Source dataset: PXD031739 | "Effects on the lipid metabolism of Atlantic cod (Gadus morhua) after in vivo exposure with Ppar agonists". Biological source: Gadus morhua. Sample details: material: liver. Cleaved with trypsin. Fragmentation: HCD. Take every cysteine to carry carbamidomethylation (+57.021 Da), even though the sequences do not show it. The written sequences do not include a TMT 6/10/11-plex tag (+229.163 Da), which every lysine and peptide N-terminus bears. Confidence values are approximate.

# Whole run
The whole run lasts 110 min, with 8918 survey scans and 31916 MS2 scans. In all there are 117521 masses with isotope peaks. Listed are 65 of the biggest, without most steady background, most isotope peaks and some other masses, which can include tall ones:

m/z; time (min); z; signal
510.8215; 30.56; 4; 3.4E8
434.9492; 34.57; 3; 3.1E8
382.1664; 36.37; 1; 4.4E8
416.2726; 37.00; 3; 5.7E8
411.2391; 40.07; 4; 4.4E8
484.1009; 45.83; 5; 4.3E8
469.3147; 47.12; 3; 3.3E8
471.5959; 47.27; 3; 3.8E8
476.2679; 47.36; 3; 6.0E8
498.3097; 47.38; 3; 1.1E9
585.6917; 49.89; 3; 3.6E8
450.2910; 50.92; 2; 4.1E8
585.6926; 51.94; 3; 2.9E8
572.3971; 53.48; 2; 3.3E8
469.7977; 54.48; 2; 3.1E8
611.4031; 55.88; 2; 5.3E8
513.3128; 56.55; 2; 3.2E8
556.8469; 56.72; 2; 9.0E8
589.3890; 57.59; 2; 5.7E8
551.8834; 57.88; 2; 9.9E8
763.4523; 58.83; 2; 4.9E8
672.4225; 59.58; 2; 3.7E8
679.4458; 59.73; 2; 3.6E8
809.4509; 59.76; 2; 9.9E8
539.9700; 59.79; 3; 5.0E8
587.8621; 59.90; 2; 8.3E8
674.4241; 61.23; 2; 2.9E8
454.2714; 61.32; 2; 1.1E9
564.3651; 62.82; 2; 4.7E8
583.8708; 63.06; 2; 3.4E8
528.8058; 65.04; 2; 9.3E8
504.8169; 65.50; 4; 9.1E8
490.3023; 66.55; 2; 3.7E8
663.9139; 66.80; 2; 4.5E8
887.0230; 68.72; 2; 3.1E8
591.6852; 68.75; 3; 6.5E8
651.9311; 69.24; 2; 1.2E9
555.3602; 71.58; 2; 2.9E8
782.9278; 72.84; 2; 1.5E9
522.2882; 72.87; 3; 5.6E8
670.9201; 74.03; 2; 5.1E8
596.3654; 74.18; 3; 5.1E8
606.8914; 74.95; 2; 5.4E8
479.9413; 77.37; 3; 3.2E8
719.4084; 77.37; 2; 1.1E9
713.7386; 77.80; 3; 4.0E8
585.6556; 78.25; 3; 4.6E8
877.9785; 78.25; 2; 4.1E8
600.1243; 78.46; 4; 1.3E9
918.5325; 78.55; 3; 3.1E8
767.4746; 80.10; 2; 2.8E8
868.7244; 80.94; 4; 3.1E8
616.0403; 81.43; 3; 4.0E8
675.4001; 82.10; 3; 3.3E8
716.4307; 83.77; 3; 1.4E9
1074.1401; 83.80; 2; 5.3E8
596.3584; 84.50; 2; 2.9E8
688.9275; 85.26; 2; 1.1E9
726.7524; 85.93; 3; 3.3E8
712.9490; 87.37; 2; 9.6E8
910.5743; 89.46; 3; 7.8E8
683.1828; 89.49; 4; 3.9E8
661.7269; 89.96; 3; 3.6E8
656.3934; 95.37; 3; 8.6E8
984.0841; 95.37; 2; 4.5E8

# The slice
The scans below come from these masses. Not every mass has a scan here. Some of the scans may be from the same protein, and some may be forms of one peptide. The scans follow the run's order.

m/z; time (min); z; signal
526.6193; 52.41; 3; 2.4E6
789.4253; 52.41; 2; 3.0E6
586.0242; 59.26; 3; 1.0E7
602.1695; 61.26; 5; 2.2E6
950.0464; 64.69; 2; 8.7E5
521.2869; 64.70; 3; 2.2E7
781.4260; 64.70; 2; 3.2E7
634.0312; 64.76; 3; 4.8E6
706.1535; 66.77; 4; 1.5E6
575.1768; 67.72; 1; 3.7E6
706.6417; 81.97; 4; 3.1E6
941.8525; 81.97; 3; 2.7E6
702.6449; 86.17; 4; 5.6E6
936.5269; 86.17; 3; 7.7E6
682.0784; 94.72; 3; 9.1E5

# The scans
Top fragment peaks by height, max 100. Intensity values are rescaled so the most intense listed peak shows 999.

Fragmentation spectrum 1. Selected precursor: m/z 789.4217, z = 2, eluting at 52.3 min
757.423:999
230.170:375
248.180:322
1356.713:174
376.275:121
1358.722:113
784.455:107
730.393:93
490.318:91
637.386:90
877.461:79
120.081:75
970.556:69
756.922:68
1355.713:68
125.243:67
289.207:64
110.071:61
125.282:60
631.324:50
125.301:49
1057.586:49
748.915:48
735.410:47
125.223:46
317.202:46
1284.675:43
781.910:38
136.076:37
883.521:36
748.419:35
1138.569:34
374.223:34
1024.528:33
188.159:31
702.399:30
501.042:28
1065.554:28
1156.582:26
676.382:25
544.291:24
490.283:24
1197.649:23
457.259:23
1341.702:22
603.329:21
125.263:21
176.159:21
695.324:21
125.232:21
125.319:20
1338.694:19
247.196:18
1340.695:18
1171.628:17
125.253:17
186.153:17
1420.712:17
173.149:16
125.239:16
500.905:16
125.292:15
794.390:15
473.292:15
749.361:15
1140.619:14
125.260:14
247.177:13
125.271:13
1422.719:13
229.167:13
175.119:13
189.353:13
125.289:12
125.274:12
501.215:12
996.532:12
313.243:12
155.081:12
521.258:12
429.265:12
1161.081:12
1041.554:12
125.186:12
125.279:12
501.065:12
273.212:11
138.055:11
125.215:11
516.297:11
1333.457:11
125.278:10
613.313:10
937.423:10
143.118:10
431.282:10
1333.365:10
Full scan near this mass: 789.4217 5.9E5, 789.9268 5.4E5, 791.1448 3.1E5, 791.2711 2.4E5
Ions assigned: 376.275 is y1 | 490.318 is y2 | 637.386 is y3 | 784.455 is y4 | 883.521 is y5 | 970.556 is y6 | 1057.586 is y7 | 631.324 is y9++ | 317.202 is b1 | 374.223 is b2 | 521.258 is b3 | 695.324 is b5 | 794.390 is b6 | 473.292 is y2-NH3 | 1140.619 is y8-CH4SO | 1197.649 is y9-CH4SO | 457.259 is b3-CH4SO | 544.291 is b4-CH4SO | 730.393 is b6-CH4SO | 877.461 is b7-CH4SO | 1024.528 is b8-CH4SO | 1138.569 is b9-CH4SO | 289.207 is a1 | 757.423 is precursor-CH4SO++ | 120.081 is F immonium | 230.170 is whole tag
Top hit: SGM[Oxidation]SSVFFNK
Confidence in the match: confident
Source protein: 10-formyltetrahydrofolate dehydrogenase (aldh1l1, A0A8C5CM18)

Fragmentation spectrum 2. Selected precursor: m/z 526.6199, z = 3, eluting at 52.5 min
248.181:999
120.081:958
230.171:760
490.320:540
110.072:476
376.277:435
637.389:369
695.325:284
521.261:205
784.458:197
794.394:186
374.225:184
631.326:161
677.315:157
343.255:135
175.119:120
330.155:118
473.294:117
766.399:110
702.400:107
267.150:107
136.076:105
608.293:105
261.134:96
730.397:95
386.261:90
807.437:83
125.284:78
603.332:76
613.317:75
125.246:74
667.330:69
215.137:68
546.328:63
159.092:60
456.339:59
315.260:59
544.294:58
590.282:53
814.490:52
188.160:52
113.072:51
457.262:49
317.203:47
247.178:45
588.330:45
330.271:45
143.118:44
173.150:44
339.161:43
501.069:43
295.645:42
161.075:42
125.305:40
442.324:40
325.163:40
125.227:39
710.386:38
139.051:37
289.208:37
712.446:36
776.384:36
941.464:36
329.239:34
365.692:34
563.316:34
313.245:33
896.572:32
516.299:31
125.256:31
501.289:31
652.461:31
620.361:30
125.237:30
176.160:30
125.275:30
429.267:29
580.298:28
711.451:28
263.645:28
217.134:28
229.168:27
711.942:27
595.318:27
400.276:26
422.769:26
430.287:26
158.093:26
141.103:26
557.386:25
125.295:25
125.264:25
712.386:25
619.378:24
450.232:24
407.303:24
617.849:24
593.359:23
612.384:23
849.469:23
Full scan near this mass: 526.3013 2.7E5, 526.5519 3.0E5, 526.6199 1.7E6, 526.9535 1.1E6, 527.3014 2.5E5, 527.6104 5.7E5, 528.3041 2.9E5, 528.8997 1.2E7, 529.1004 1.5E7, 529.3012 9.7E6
Same neutral mass as scan 1, in a different charge state and at about the same time. The peaks in common include scan 1's b3, b5, b6, y1, y2, y3, y4 and y9++.
Ions assigned: 376.277 is y1 | 490.320 is y2 | 637.389 is y3 | 784.458 is y4 | 631.326 is y9++ | 317.203 is b1 | 374.225 is b2 | 521.261 is b3 | 608.293 is b4 | 695.325 is b5 | 794.394 is b6 | 941.464 is b7 | 473.294 is y2-NH3 | 619.378 is y3-H2O | 620.361 is y3-NH3 | 457.262 is b3-CH4SO | 544.294 is b4-CH4SO | 590.282 is b4-H2O | 677.315 is b5-H2O | 730.397 is b6-CH4SO | 776.384 is b6-H2O | 289.208 is a1 | 580.298 is a4 | 667.330 is a5 | 766.399 is a6 | 120.081 is F immonium | 230.171 is whole tag
Top hit: SGM[Oxidation]SSVFFNK
Confidence in the match: confident
Source protein: 10-formyltetrahydrofolate dehydrogenase (aldh1l1, A0A8C5CM18)

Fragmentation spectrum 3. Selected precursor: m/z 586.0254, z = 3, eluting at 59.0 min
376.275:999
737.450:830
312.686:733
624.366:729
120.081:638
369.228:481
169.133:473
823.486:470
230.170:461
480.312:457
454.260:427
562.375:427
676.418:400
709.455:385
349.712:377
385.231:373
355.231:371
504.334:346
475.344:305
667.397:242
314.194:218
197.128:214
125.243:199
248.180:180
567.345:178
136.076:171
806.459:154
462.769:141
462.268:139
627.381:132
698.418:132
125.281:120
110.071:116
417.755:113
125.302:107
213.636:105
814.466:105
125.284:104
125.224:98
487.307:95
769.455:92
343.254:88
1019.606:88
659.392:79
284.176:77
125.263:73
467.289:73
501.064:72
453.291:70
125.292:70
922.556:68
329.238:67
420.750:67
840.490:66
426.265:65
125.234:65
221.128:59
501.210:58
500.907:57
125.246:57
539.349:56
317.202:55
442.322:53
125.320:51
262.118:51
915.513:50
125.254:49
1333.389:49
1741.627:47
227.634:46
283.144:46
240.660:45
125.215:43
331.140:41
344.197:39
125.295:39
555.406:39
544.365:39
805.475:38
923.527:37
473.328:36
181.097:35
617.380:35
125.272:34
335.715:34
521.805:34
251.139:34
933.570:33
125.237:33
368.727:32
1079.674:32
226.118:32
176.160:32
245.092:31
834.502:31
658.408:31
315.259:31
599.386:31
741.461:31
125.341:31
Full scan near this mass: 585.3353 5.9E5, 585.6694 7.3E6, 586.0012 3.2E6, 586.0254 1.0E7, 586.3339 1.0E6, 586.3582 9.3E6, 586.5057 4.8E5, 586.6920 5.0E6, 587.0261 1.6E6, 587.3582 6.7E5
Ions assigned: 376.275 is y1 | 475.344 is y2 | 562.375 is y3 | 676.418 is y4 | 823.486 is y5 | 922.556 is y6 | 1019.606 is y7 | 317.202 is b1 | 454.260 is b2 | 227.634 is b2++ | 567.345 is b3 | 284.176 is b3++ | 624.366 is b4 | 312.686 is b4++ | 737.450 is b5 | 369.228 is b5++ | 834.502 is b6 | 417.755 is b6++ | 933.570 is b7 | 467.289 is b7++ | 544.365 is y3-H2O | 658.408 is y4-H2O | 659.392 is y4-NH3 | 805.475 is y5-H2O | 806.459 is y5-NH3 | 426.265 is a2 | 539.349 is a3 | 709.455 is a5 | 169.133 is int. PV-CO | 197.128 is int. PV | 262.118 is int. FN | 344.197 is int. PVF | 110.071 is H immonium | 120.081 is F immonium | 230.170 is whole tag
Top hit: SHLGLPVFNSVK
Confidence in the match: probable
Source protein: Succinate--CoA ligase [ADP/GDP-forming] subunit alpha, mitochondrial (suclg1, A0A8C5FH26)
Looks chimeric with: LHFAAATFYQK [z=3] - 480.312 is b2 | 504.334 is y2 | 627.381 is b3 | 667.397 is y3 | 698.418 is b4 | 769.455 is b5 | 814.466 is y4 | 840.490 is b6 | 915.513 is y5

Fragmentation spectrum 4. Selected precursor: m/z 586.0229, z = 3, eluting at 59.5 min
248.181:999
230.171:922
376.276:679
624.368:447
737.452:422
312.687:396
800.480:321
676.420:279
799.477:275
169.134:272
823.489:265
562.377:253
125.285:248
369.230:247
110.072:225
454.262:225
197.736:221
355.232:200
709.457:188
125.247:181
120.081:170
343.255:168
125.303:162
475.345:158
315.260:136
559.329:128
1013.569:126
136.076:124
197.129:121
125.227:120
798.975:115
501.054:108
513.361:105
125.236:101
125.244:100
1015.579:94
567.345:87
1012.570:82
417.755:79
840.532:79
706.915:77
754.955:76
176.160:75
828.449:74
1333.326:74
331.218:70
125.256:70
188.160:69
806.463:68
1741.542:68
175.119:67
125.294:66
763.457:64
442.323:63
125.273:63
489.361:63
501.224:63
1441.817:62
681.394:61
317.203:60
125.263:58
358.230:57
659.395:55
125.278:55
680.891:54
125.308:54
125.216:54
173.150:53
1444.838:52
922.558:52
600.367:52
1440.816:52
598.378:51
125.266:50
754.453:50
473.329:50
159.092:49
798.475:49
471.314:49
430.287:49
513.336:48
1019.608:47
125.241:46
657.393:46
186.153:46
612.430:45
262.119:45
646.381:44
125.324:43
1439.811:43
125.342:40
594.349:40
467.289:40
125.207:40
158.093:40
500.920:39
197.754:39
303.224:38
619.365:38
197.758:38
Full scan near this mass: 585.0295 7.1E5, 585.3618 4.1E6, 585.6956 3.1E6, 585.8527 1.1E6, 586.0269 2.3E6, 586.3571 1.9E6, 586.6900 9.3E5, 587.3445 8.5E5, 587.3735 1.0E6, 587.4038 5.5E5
The same precursor as scan 3. The peaks in common include scan 3's b7++, y1, y2, y3, y4, y5, y6 and y7.
Ions assigned: 376.276 is y1 | 475.345 is y2 | 562.377 is y3 | 676.420 is y4 | 823.489 is y5 | 922.558 is y6 | 1019.608 is y7 | 317.203 is b1 | 454.262 is b2 | 567.345 is b3 | 624.368 is b4 | 312.687 is b4++ | 737.452 is b5 | 369.230 is b5++ | 417.755 is b6++ | 467.289 is b7++ | 659.395 is y4-NH3 | 806.463 is y5-NH3 | 709.457 is a5 | 110.072 is H immonium | 120.081 is F immonium | 230.171 is whole tag
Top hit: SHLGLPVFNSVK
Confidence in the match: confident
Source protein: Succinate--CoA ligase [ADP/GDP-forming] subunit alpha, mitochondrial (suclg1, A0A8C5FH26)

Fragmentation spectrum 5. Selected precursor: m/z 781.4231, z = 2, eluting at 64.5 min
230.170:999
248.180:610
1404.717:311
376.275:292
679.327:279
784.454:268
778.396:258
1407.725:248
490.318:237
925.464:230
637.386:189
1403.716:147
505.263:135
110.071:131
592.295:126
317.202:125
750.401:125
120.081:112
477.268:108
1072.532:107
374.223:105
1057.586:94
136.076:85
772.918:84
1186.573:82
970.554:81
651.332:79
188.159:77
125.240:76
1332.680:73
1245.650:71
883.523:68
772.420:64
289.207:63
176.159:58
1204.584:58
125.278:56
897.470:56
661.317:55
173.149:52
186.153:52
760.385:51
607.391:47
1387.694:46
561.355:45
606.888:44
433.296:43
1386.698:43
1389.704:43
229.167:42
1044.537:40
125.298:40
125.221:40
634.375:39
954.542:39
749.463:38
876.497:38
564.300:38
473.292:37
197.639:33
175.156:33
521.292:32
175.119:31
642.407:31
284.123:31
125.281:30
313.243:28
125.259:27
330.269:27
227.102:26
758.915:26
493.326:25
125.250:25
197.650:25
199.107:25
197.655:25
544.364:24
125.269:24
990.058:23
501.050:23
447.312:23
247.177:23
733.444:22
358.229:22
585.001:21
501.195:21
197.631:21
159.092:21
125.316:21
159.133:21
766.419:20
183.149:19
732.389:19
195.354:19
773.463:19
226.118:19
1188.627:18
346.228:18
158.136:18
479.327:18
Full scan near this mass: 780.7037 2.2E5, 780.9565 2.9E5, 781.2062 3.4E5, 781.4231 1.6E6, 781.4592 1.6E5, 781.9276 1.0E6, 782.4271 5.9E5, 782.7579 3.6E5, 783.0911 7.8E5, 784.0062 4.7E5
Against scan 1, this peptide measures about 16.00 Da lighter. Recurring here: that scan's b2, y1, y2, y3, y4, y5, y6 and y7. Moved by the same mass: scan 1's b3 to 505.263, b5 to 679.327, b6 to 778.396.
Ions assigned: 376.275 is y1 | 490.318 is y2 | 637.386 is y3 | 784.454 is y4 | 883.523 is y5 | 970.554 is y6 | 1057.586 is y7 | 1188.627 is y8 | 1245.650 is y9 | 317.202 is b1 | 374.223 is b2 | 505.263 is b3 | 592.295 is b4 | 679.327 is b5 | 778.396 is b6 | 925.464 is b7 | 1072.532 is b8 | 1186.573 is b9 | 473.292 is y2-NH3 | 661.317 is b5-H2O | 760.385 is b6-H2O | 289.207 is a1 | 346.228 is a2 | 477.268 is a3 | 564.300 is a4 | 651.332 is a5 | 750.401 is a6 | 897.470 is a7 | 1044.537 is a8 | 772.420 is precursor-H2O++ | 772.918 is precursor-NH3++ | 120.081 is F immonium | 230.170 is whole tag
Top hit: SGMSSVFFNK
Confidence in the match: confident
Source protein: 10-formyltetrahydrofolate dehydrogenase (aldh1l1, A0A8C5CM18)

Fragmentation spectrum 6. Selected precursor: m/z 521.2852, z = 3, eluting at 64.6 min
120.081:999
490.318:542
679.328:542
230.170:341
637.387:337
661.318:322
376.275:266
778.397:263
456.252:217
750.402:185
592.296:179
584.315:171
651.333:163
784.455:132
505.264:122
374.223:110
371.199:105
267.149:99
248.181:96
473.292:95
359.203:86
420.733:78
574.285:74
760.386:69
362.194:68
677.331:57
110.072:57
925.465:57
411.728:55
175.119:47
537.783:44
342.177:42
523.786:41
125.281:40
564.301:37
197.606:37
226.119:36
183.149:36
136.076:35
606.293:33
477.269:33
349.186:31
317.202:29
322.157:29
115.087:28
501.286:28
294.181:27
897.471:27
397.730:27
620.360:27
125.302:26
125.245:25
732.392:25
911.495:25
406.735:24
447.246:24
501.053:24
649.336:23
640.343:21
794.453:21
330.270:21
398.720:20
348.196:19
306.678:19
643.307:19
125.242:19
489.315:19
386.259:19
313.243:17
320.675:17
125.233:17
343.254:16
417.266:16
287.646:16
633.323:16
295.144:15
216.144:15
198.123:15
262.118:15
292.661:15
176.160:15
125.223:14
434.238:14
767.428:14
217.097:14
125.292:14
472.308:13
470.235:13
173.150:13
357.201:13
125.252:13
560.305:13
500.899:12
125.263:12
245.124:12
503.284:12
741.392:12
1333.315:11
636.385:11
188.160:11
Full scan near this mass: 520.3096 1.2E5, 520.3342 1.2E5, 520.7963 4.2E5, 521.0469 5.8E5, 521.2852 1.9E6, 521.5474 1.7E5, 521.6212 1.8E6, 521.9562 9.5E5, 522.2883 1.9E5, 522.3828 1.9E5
Same neutral mass as scan 5, at another charge and at about the same time. The peaks in common include that scan's b4, b5, b6, b7, y1, y2, y3 and y4.
Ions assigned: 376.275 is y1 | 490.318 is y2 | 637.387 is y3 | 784.455 is y4 | 317.202 is b1 | 374.223 is b2 | 505.264 is b3 | 592.296 is b4 | 679.328 is b5 | 778.397 is b6 | 925.465 is b7 | 472.308 is y2-H2O | 473.292 is y2-NH3 | 620.360 is y3-NH3 | 767.428 is y4-NH3 | 574.285 is b4-H2O | 661.318 is b5-H2O | 760.386 is b6-H2O | 477.269 is a3 | 564.301 is a4 | 651.333 is a5 | 750.402 is a6 | 897.471 is a7 | 262.118 is int. FN | 267.149 is int. FF-CO | 295.144 is int. FF | 120.081 is F immonium | 230.170 is whole tag
Top hit: SGMSSVFFNK
Confidence in the match: confident
Source protein: 10-formyltetrahydrofolate dehydrogenase (aldh1l1, A0A8C5CM18)
Looks chimeric with: LCHTVAYVLPLPQPSR [z=4] - 175.119 is y1 | 359.203 is y3 | 503.284 is b2 | 584.315 is y5 | 640.343 is b3 | 741.392 is b4 | 794.453 is y7 | 911.495 is b6

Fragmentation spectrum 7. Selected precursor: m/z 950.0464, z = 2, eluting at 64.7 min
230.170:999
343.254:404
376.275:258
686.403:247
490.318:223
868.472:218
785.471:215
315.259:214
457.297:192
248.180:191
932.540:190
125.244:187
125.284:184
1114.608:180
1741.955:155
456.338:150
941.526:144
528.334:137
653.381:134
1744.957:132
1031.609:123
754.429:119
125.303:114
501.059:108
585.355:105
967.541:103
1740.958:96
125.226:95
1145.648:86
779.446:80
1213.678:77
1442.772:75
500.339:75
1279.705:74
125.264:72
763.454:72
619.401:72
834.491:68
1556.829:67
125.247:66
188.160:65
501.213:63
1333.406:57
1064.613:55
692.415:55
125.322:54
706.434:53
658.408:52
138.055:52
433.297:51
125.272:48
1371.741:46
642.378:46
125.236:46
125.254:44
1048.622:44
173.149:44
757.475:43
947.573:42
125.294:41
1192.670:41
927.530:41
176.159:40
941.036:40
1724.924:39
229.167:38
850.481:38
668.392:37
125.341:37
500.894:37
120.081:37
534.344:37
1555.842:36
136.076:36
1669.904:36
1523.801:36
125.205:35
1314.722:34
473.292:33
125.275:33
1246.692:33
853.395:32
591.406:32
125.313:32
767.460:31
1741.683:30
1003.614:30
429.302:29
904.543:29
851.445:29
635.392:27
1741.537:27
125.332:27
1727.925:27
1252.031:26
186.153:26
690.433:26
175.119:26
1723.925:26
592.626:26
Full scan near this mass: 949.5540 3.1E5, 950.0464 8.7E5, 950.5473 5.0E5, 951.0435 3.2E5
Ions assigned: 376.275 is y1 | 490.318 is y2 | 653.381 is y3 | 754.429 is y4 | 868.472 is y5 | 967.541 is y6 | 1114.608 is y7 | 1213.678 is y8 | 1314.722 is y9 | 1371.741 is y10 | 1442.772 is y11 | 1556.829 is y12 | 343.254 is b1 | 457.297 is b2 | 528.334 is b3 | 585.355 is b4 | 686.403 is b5 | 785.471 is b6 | 932.540 is b7 | 1031.609 is b8 | 1145.648 is b9 | 1246.692 is b10 | 1523.801 is b12 | 473.292 is y2-NH3 | 851.445 is y5-NH3 | 668.392 is b5-H2O | 767.460 is b6-H2O | 315.259 is a1 | 429.302 is a2 | 500.339 is a3 | 658.408 is a5 | 757.475 is a6 | 904.543 is a7 | 1003.614 is a8 | 941.036 is precursor-H2O++ | 941.526 is precursor-NH3++ | 120.081 is F immonium | 136.076 is Y immonium | 230.170 is whole tag
Top hit: LNAGTVFVNTYNK
Confidence in the match: probable
Source protein: 10-formyltetrahydrofolate dehydrogenase (aldh1l1, A0A8C5CM18)
Looks chimeric with: LLYSGALTASGTTGK [z=2] - 433.297 is y2 | 456.338 is b2 | 534.344 is y3 | 619.401 is b3 | 635.392 is y4 | 692.415 is y5 | 706.434 is b4 | 763.454 is b5 | 779.446 is y6 | 834.491 is b6 | 850.481 is y7 | 947.573 is b7 | 1048.622 is b8 | 1064.613 is y9 | 1192.670 is y11 | 1279.705 is y12 | 1555.842 is y14

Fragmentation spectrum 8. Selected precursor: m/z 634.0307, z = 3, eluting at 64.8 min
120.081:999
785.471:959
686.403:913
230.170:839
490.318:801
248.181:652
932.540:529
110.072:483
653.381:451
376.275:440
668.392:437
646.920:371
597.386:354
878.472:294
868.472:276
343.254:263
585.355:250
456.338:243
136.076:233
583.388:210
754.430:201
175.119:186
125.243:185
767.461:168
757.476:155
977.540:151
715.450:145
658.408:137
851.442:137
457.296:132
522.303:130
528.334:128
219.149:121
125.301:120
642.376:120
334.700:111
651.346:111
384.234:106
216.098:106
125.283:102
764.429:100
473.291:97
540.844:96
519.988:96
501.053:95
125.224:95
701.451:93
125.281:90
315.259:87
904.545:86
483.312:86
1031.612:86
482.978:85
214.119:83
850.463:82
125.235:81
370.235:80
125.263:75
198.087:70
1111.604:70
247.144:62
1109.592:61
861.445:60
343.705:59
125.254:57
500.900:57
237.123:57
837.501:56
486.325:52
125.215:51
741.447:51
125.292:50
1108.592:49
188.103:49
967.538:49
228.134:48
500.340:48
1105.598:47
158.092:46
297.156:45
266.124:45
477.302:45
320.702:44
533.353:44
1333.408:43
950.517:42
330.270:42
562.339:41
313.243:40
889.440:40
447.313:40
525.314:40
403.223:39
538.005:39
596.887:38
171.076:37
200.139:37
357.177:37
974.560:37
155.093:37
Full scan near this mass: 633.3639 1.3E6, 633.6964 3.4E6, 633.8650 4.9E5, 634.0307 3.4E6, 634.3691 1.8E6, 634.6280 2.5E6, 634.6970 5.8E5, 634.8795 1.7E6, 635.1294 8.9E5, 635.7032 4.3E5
Ions assigned: 376.275 is y1 | 490.318 is y2 | 653.381 is y3 | 754.430 is y4 | 868.472 is y5 | 967.538 is y6 | 343.254 is b1 | 457.296 is b2 | 528.334 is b3 | 585.355 is b4 | 686.403 is b5 | 785.471 is b6 | 932.540 is b7 | 1031.612 is b8 | 473.291 is y2-NH3 | 850.463 is y5-H2O | 851.442 is y5-NH3 | 950.517 is y6-NH3 | 668.392 is b5-H2O | 767.461 is b6-H2O | 315.259 is a1 | 500.340 is a3 | 658.408 is a5 | 757.476 is a6 | 904.545 is a7 | 188.103 is int. NT-CO | 198.087 is int. NT-H2O | 214.119 is int. VN | 216.098 is int. NT | 219.149 is int. VF-CO | 247.144 is int. VF | 120.081 is F immonium | 136.076 is Y immonium | 230.170 is whole tag
Top hit: LNAGTVFVNTYNK picked at isotope +1
Confidence in the match: confident
Source protein: 10-formyltetrahydrofolate dehydrogenase (aldh1l1, A0A8C5CM18)

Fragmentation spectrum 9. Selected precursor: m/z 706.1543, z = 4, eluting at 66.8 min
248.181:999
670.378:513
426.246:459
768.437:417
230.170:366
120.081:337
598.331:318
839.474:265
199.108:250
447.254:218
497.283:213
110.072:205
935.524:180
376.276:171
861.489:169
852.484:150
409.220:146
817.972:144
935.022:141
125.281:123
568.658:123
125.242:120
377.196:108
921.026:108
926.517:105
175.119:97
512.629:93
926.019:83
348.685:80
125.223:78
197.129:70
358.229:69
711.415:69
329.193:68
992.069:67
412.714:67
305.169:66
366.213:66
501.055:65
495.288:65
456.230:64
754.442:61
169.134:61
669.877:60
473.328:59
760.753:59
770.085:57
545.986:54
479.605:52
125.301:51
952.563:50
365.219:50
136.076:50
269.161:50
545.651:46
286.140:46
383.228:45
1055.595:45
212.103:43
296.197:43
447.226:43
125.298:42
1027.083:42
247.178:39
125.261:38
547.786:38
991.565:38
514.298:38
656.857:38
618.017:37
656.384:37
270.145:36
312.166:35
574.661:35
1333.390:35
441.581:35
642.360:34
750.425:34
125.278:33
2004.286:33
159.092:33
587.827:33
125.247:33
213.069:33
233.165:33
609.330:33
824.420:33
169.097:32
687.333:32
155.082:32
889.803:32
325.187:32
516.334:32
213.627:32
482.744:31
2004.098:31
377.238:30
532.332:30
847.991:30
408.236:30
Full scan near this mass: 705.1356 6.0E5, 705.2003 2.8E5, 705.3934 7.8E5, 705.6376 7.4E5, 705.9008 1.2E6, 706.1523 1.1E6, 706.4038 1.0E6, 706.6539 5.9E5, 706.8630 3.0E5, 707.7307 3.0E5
Ions assigned: 175.119 is y1 | 329.193 is y3 | 426.246 is y4 | 213.627 is y4++ | 497.283 is y5 | 598.331 is y6 | 711.415 is y7 | 768.437 is y8 | 839.474 is y9 | 952.563 is y10 | 358.229 is b1 | 495.288 is b2 | 609.330 is b3 | 305.169 is b3++ | 348.685 is b4++ | 377.196 is b5++ | 824.420 is b6 | 412.714 is b6++ | 456.230 is b7++ | 670.378 is b9++ | 447.254 is b9+++ | 479.605 is b10+++ | 512.629 is b11+++ | 817.972 is b12++ | 545.651 is b12+++ | 861.489 is b13++ | 574.661 is b13+++ | 935.022 is b14++ | 991.565 is b15++ | 1027.083 is b16++ | 1055.595 is b17++ | 312.166 is y3-NH3 | 408.236 is y4-H2O | 409.220 is y4-NH3 | 750.425 is y8-H2O | 935.524 is y10-NH3 | 447.226 is b7-H2O++ | 482.744 is b8-H2O++ | 852.484 is b13-H2O++ | 926.019 is b14-H2O++ | 926.517 is b14-NH3++ | 155.082 is int. PG | 169.097 is int. AP | 169.134 is int. PV-CO | 197.129 is int. PV | 270.145 is int. TAP | 296.197 is int. PVV | 383.228 is int. PVVS | 516.334 is int. SAK | 110.072 is H immonium | 120.081 is F immonium | 230.170 is whole tag | 545.986 is b12+++ isotope | 992.069 is b15++ isotope
Top hit: QHNSGASAKPVVSFIAGLTAPPGR picked at isotope +1
Confidence in the match: confident
Source protein: Succinate--CoA ligase [ADP/GDP-forming] subunit alpha, mitochondrial (suclg1, A0A8C5FH26)

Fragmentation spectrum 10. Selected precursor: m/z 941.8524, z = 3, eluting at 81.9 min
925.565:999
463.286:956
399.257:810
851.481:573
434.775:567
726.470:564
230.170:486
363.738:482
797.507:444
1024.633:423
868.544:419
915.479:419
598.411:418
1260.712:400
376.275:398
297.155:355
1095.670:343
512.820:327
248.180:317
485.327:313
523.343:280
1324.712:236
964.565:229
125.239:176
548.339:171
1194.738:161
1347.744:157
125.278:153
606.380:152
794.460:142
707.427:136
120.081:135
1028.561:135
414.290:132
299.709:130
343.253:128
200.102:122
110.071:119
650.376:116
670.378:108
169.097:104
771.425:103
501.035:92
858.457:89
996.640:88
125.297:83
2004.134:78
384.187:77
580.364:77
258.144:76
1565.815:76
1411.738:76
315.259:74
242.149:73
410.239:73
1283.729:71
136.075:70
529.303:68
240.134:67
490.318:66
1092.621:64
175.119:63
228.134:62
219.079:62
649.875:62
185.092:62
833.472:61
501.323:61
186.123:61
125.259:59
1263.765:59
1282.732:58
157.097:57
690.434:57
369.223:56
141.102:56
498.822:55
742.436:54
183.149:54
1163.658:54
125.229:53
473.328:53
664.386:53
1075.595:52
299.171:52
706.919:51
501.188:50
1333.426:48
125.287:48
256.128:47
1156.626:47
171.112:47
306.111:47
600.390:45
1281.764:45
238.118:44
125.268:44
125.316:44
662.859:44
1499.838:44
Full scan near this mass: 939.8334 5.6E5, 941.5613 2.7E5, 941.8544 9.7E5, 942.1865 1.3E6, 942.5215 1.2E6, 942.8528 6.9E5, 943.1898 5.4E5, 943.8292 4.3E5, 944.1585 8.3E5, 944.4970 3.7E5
Ions assigned: 376.275 is y1 | 523.343 is y2 | 670.378 is y3 | 771.425 is y4 | 858.457 is y5 | 915.479 is y6 | 1028.561 is y7 | 1156.626 is y8 | 1324.712 is y10 | 662.859 is y10++ | 1411.738 is y11 | 343.253 is b1 | 414.290 is b2 | 485.327 is b3 | 598.411 is b4 | 726.470 is b5 | 797.507 is b6 | 868.544 is b7 | 925.565 is b8 | 1024.633 is b9 | 1095.670 is b10 | 1194.738 is b11 | 1281.764 is b12 | 1499.838 is b14 | 606.380 is y3-CH4SO | 707.427 is y4-CH4SO | 794.460 is y5-CH4SO | 851.481 is y6-CH4SO | 964.565 is y7-CH4SO | 1092.621 is y8-CH4SO | 1163.658 is y9-CH4SO | 1260.712 is y10-CH4SO | 1347.744 is y11-CH4SO | 1565.815 is y13-CH4SO | 1263.765 is b12-H2O | 315.259 is a1 | 996.640 is a9 | 200.102 is int. AAG | 228.134 is int. AGV | 238.118 is int. SPA-H2O | 240.134 is int. AVS-H2O | 256.128 is int. SPA | 258.144 is int. AVS | 297.155 is int. PAQ | 299.171 is int. QLG | 306.111 is int. SMS | 384.187 is int. SPAQ | 410.239 is int. PAQL | 120.081 is F immonium | 230.170 is whole tag
Top hit: IAALQAAGVAVSMSPAQLGSTM[Oxidation]FK
Confidence in the match: confident
Source protein: Succinate--CoA ligase [ADP/GDP-forming] subunit alpha, mitochondrial (suclg1, A0A8C5FH26)

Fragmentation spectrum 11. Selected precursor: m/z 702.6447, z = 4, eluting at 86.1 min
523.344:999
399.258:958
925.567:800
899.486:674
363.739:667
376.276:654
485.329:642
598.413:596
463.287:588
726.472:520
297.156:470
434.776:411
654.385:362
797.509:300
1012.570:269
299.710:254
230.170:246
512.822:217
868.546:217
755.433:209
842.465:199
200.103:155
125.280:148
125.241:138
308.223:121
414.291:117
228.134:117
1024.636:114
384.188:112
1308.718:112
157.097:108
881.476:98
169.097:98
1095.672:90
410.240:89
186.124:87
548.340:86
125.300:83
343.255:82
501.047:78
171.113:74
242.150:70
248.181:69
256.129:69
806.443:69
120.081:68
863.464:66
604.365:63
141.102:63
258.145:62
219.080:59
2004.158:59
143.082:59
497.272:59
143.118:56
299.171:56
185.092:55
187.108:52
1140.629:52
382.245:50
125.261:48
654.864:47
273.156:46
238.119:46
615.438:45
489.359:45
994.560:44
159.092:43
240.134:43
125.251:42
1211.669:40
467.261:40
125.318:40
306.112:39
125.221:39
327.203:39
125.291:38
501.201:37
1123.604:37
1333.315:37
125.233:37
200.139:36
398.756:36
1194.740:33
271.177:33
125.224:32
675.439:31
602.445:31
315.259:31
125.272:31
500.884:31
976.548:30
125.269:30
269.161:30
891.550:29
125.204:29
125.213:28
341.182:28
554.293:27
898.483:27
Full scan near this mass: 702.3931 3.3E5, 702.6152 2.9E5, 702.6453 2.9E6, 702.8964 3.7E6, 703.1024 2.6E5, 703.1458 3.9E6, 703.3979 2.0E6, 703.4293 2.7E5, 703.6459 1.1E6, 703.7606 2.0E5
Against scan 10, this peptide measures about 15.99 Da lighter. Shared peaks include scan 10's b6, b7, b8, b9, b10, b11, y1 and y2. Shifted by that mass: scan 10's y3 to 654.385, y4 to 755.433, y5 to 842.465, y6 to 899.486, y7 to 1012.570.
Ions assigned: 376.276 is y1 | 523.344 is y2 | 654.385 is y3 | 755.433 is y4 | 842.465 is y5 | 899.486 is y6 | 1012.570 is y7 | 1140.629 is y8 | 1211.669 is y9 | 1308.718 is y10 | 654.864 is y10++ | 343.255 is b1 | 414.291 is b2 | 485.329 is b3 | 598.413 is b4 | 726.472 is b5 | 797.509 is b6 | 868.546 is b7 | 925.567 is b8 | 1024.636 is b9 | 1095.672 is b10 | 1194.740 is b11 | 881.476 is y6-H2O | 994.560 is y7-H2O | 1123.604 is y8-NH3 | 315.259 is a1 | 141.102 is int. PA-CO | 143.082 is int. AA | 143.118 is int. VA-CO | 157.097 is int. GV | 169.097 is int. PA | 171.113 is int. VA | 185.092 is int. SP | 187.108 is int. VS | 200.103 is int. QA | 219.080 is int. SM | 228.134 is int. AGV | 238.119 is int. SPA-H2O | 240.134 is int. AVS-H2O | 242.150 is int. LQ | 256.129 is int. SPA | 258.145 is int. AVS | 297.156 is int. PAQ | 299.171 is int. QLG | 306.112 is int. SMS | 327.203 is int. GVAV | 384.188 is int. SPAQ | 410.240 is int. PAQL | 467.261 is int. PAQLG | 554.293 is int. PAQLGS | 120.081 is F immonium | 230.170 is whole tag
Top hit: IAALQAAGVAVSMSPAQLGSTMFK
Confidence in the match: confident
Source protein: Succinate--CoA ligase [ADP/GDP-forming] subunit alpha, mitochondrial (suclg1, A0A8C5FH26)

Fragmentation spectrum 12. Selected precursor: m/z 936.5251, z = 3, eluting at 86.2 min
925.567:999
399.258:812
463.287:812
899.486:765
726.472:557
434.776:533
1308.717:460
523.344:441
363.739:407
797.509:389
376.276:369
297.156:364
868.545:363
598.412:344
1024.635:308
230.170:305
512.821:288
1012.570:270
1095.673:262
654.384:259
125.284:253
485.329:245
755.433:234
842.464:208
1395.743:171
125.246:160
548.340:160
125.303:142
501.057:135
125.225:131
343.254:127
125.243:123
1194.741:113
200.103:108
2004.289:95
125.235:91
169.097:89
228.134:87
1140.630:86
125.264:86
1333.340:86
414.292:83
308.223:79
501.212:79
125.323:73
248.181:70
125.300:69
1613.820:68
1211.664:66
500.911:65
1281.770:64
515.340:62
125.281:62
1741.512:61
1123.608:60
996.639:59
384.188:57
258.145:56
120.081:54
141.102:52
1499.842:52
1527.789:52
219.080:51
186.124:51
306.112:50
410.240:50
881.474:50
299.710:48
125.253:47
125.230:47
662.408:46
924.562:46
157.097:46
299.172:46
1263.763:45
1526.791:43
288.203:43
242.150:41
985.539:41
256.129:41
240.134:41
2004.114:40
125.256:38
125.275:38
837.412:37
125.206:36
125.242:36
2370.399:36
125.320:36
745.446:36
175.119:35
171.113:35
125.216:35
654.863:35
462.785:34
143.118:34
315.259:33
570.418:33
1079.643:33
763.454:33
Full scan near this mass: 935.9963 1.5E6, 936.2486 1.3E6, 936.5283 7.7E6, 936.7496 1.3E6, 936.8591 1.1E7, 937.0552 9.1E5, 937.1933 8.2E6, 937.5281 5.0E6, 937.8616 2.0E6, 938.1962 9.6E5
The same neutral mass as scan 11, in a different charge state and at about the same time. Shared peaks include scan 11's y4, y5, y6, y7, y8, y9, y10 and y10++.
Ions assigned: 376.276 is y1 | 523.344 is y2 | 654.384 is y3 | 755.433 is y4 | 842.464 is y5 | 899.486 is y6 | 1012.570 is y7 | 1140.630 is y8 | 1211.664 is y9 | 1308.717 is y10 | 654.863 is y10++ | 1395.743 is y11 | 1526.791 is y12 | 1613.820 is y13 | 343.254 is b1 | 414.292 is b2 | 485.329 is b3 | 598.412 is b4 | 726.472 is b5 | 797.509 is b6 | 868.545 is b7 | 925.567 is b8 | 1024.635 is b9 | 1095.673 is b10 | 1194.741 is b11 | 1281.770 is b12 | 1499.842 is b14 | 881.474 is y6-H2O | 1123.608 is y8-NH3 | 1263.763 is b12-H2O | 315.259 is a1 | 570.418 is a4 | 996.639 is a9 | 141.102 is int. PA-CO | 143.118 is int. VA-CO | 157.097 is int. GV | 169.097 is int. PA | 171.113 is int. VA | 200.103 is int. QA | 219.080 is int. SM | 228.134 is int. AGV | 240.134 is int. AVS-H2O | 242.150 is int. LQ | 256.129 is int. SPA | 258.145 is int. AVS | 297.156 is int. PAQ | 299.172 is int. QLG | 306.112 is int. SMS | 384.188 is int. SPAQ | 410.240 is int. PAQL | 120.081 is F immonium | 230.170 is whole tag | 1527.789 is y12 isotope
Top hit: IAALQAAGVAVSMSPAQLGSTMFK
Confidence in the match: confident
Source protein: Succinate--CoA ligase [ADP/GDP-forming] subunit alpha, mitochondrial (suclg1, A0A8C5FH26)

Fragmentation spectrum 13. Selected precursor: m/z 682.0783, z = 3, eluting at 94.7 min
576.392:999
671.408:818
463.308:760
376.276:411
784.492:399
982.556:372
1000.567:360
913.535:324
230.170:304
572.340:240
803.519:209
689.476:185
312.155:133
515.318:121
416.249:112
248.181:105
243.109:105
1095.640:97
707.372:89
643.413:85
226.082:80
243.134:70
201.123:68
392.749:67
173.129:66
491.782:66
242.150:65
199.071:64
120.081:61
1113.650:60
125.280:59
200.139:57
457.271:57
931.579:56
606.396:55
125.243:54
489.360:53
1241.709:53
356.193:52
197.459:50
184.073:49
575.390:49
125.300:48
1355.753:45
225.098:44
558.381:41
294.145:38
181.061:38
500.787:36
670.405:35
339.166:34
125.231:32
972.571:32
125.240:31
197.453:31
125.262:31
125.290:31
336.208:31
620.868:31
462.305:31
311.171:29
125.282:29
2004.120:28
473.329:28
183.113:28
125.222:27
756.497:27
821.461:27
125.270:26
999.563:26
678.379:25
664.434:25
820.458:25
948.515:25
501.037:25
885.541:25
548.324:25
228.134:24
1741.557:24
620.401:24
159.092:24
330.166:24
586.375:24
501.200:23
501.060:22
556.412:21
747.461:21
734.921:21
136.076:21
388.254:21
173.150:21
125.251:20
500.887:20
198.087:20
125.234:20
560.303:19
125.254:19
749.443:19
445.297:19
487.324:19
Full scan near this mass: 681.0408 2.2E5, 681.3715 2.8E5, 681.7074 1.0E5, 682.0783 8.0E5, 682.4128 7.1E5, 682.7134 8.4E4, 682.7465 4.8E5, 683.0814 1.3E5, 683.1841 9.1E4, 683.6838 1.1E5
Ions assigned: 376.276 is y1 | 463.308 is y2 | 576.392 is y3 | 689.476 is y4 | 803.519 is y5 | 931.579 is y6 | 416.249 is b1 | 515.318 is b2 | 572.340 is b3 | 671.408 is b4 | 784.492 is b5 | 913.535 is b6 | 1000.567 is b7 | 1113.650 is b8 | 1241.709 is b9 | 1355.753 is b10 | 445.297 is y2-H2O | 558.381 is y3-H2O | 982.556 is b7-H2O | 1095.640 is b8-H2O | 388.254 is a1 | 487.324 is a2 | 643.413 is a4 | 756.497 is a5 | 885.541 is a6 | 972.571 is a7 | 173.129 is int. SL-CO | 183.113 is int. SL-H2O | 200.139 is int. NI-CO | 201.123 is int. SL | 228.134 is int. NI | 242.150 is int. LQ | 243.109 is int. QN | 243.134 is int. LE | 312.155 is int. LES-H2O | 330.166 is int. LES | 356.193 is int. LQN | 159.092 is W immonium | 230.170 is whole tag
Top hit: WVGVLESLQNILSK
Confidence in the match: confident
Source protein: non-specific serine/threonine protein kinase (A0A8C4Z0T8)
Looks chimeric with: GSWFIQALCEMLK [z=3] - 489.360 is y2 | 560.303 is b3 | 620.401 is y3 | 707.372 is b4 | 749.443 is y4 | 820.458 is b5 | 948.515 is b6

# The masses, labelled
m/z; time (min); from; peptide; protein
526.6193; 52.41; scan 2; SGM[Oxidation]SSVFFNK; aldh1l1
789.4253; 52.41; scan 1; SGM[Oxidation]SSVFFNK; aldh1l1
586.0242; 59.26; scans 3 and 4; SHLGLPVFNSVK; suclg1
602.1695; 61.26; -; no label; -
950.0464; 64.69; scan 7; LNAGTVFVNTYNK; aldh1l1
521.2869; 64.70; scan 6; SGMSSVFFNK; aldh1l1
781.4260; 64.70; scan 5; SGMSSVFFNK; aldh1l1
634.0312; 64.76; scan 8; LNAGTVFVNTYNK picked at isotope +1; aldh1l1
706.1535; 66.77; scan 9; QHNSGASAKPVVSFIAGLTAPPGR picked at isotope +1; suclg1
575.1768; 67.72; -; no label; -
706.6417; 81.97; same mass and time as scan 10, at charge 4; IAALQAAGVAVSMSPAQLGSTM[Oxidation]FK; suclg1
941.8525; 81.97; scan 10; IAALQAAGVAVSMSPAQLGSTM[Oxidation]FK; suclg1
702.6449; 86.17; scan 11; IAALQAAGVAVSMSPAQLGSTMFK; suclg1
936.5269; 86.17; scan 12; IAALQAAGVAVSMSPAQLGSTMFK; suclg1
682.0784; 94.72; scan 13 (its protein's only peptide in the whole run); WVGVLESLQNILSK; non-specific serine/threonine protein kinase (A0A8C4Z0T8) (rests on one peptide)

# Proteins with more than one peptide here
- Scans 1, 2, 5, 6, 7 and 8: 2 peptides of 10-formyltetrahydrofolate dehydrogenase (aldh1l1, A0A8C5CM18). These scans cover residues 718-727 and 877-889 of its 926 residues.
- Scans 3, 4, 9, 10, 11 and 12: 3 peptides of Succinate--CoA ligase [ADP/GDP-forming] subunit alpha, mitochondrial (suclg1, A0A8C5FH26). These scans cover residues 608-619, 786-809 and 829-852 of its 860 residues.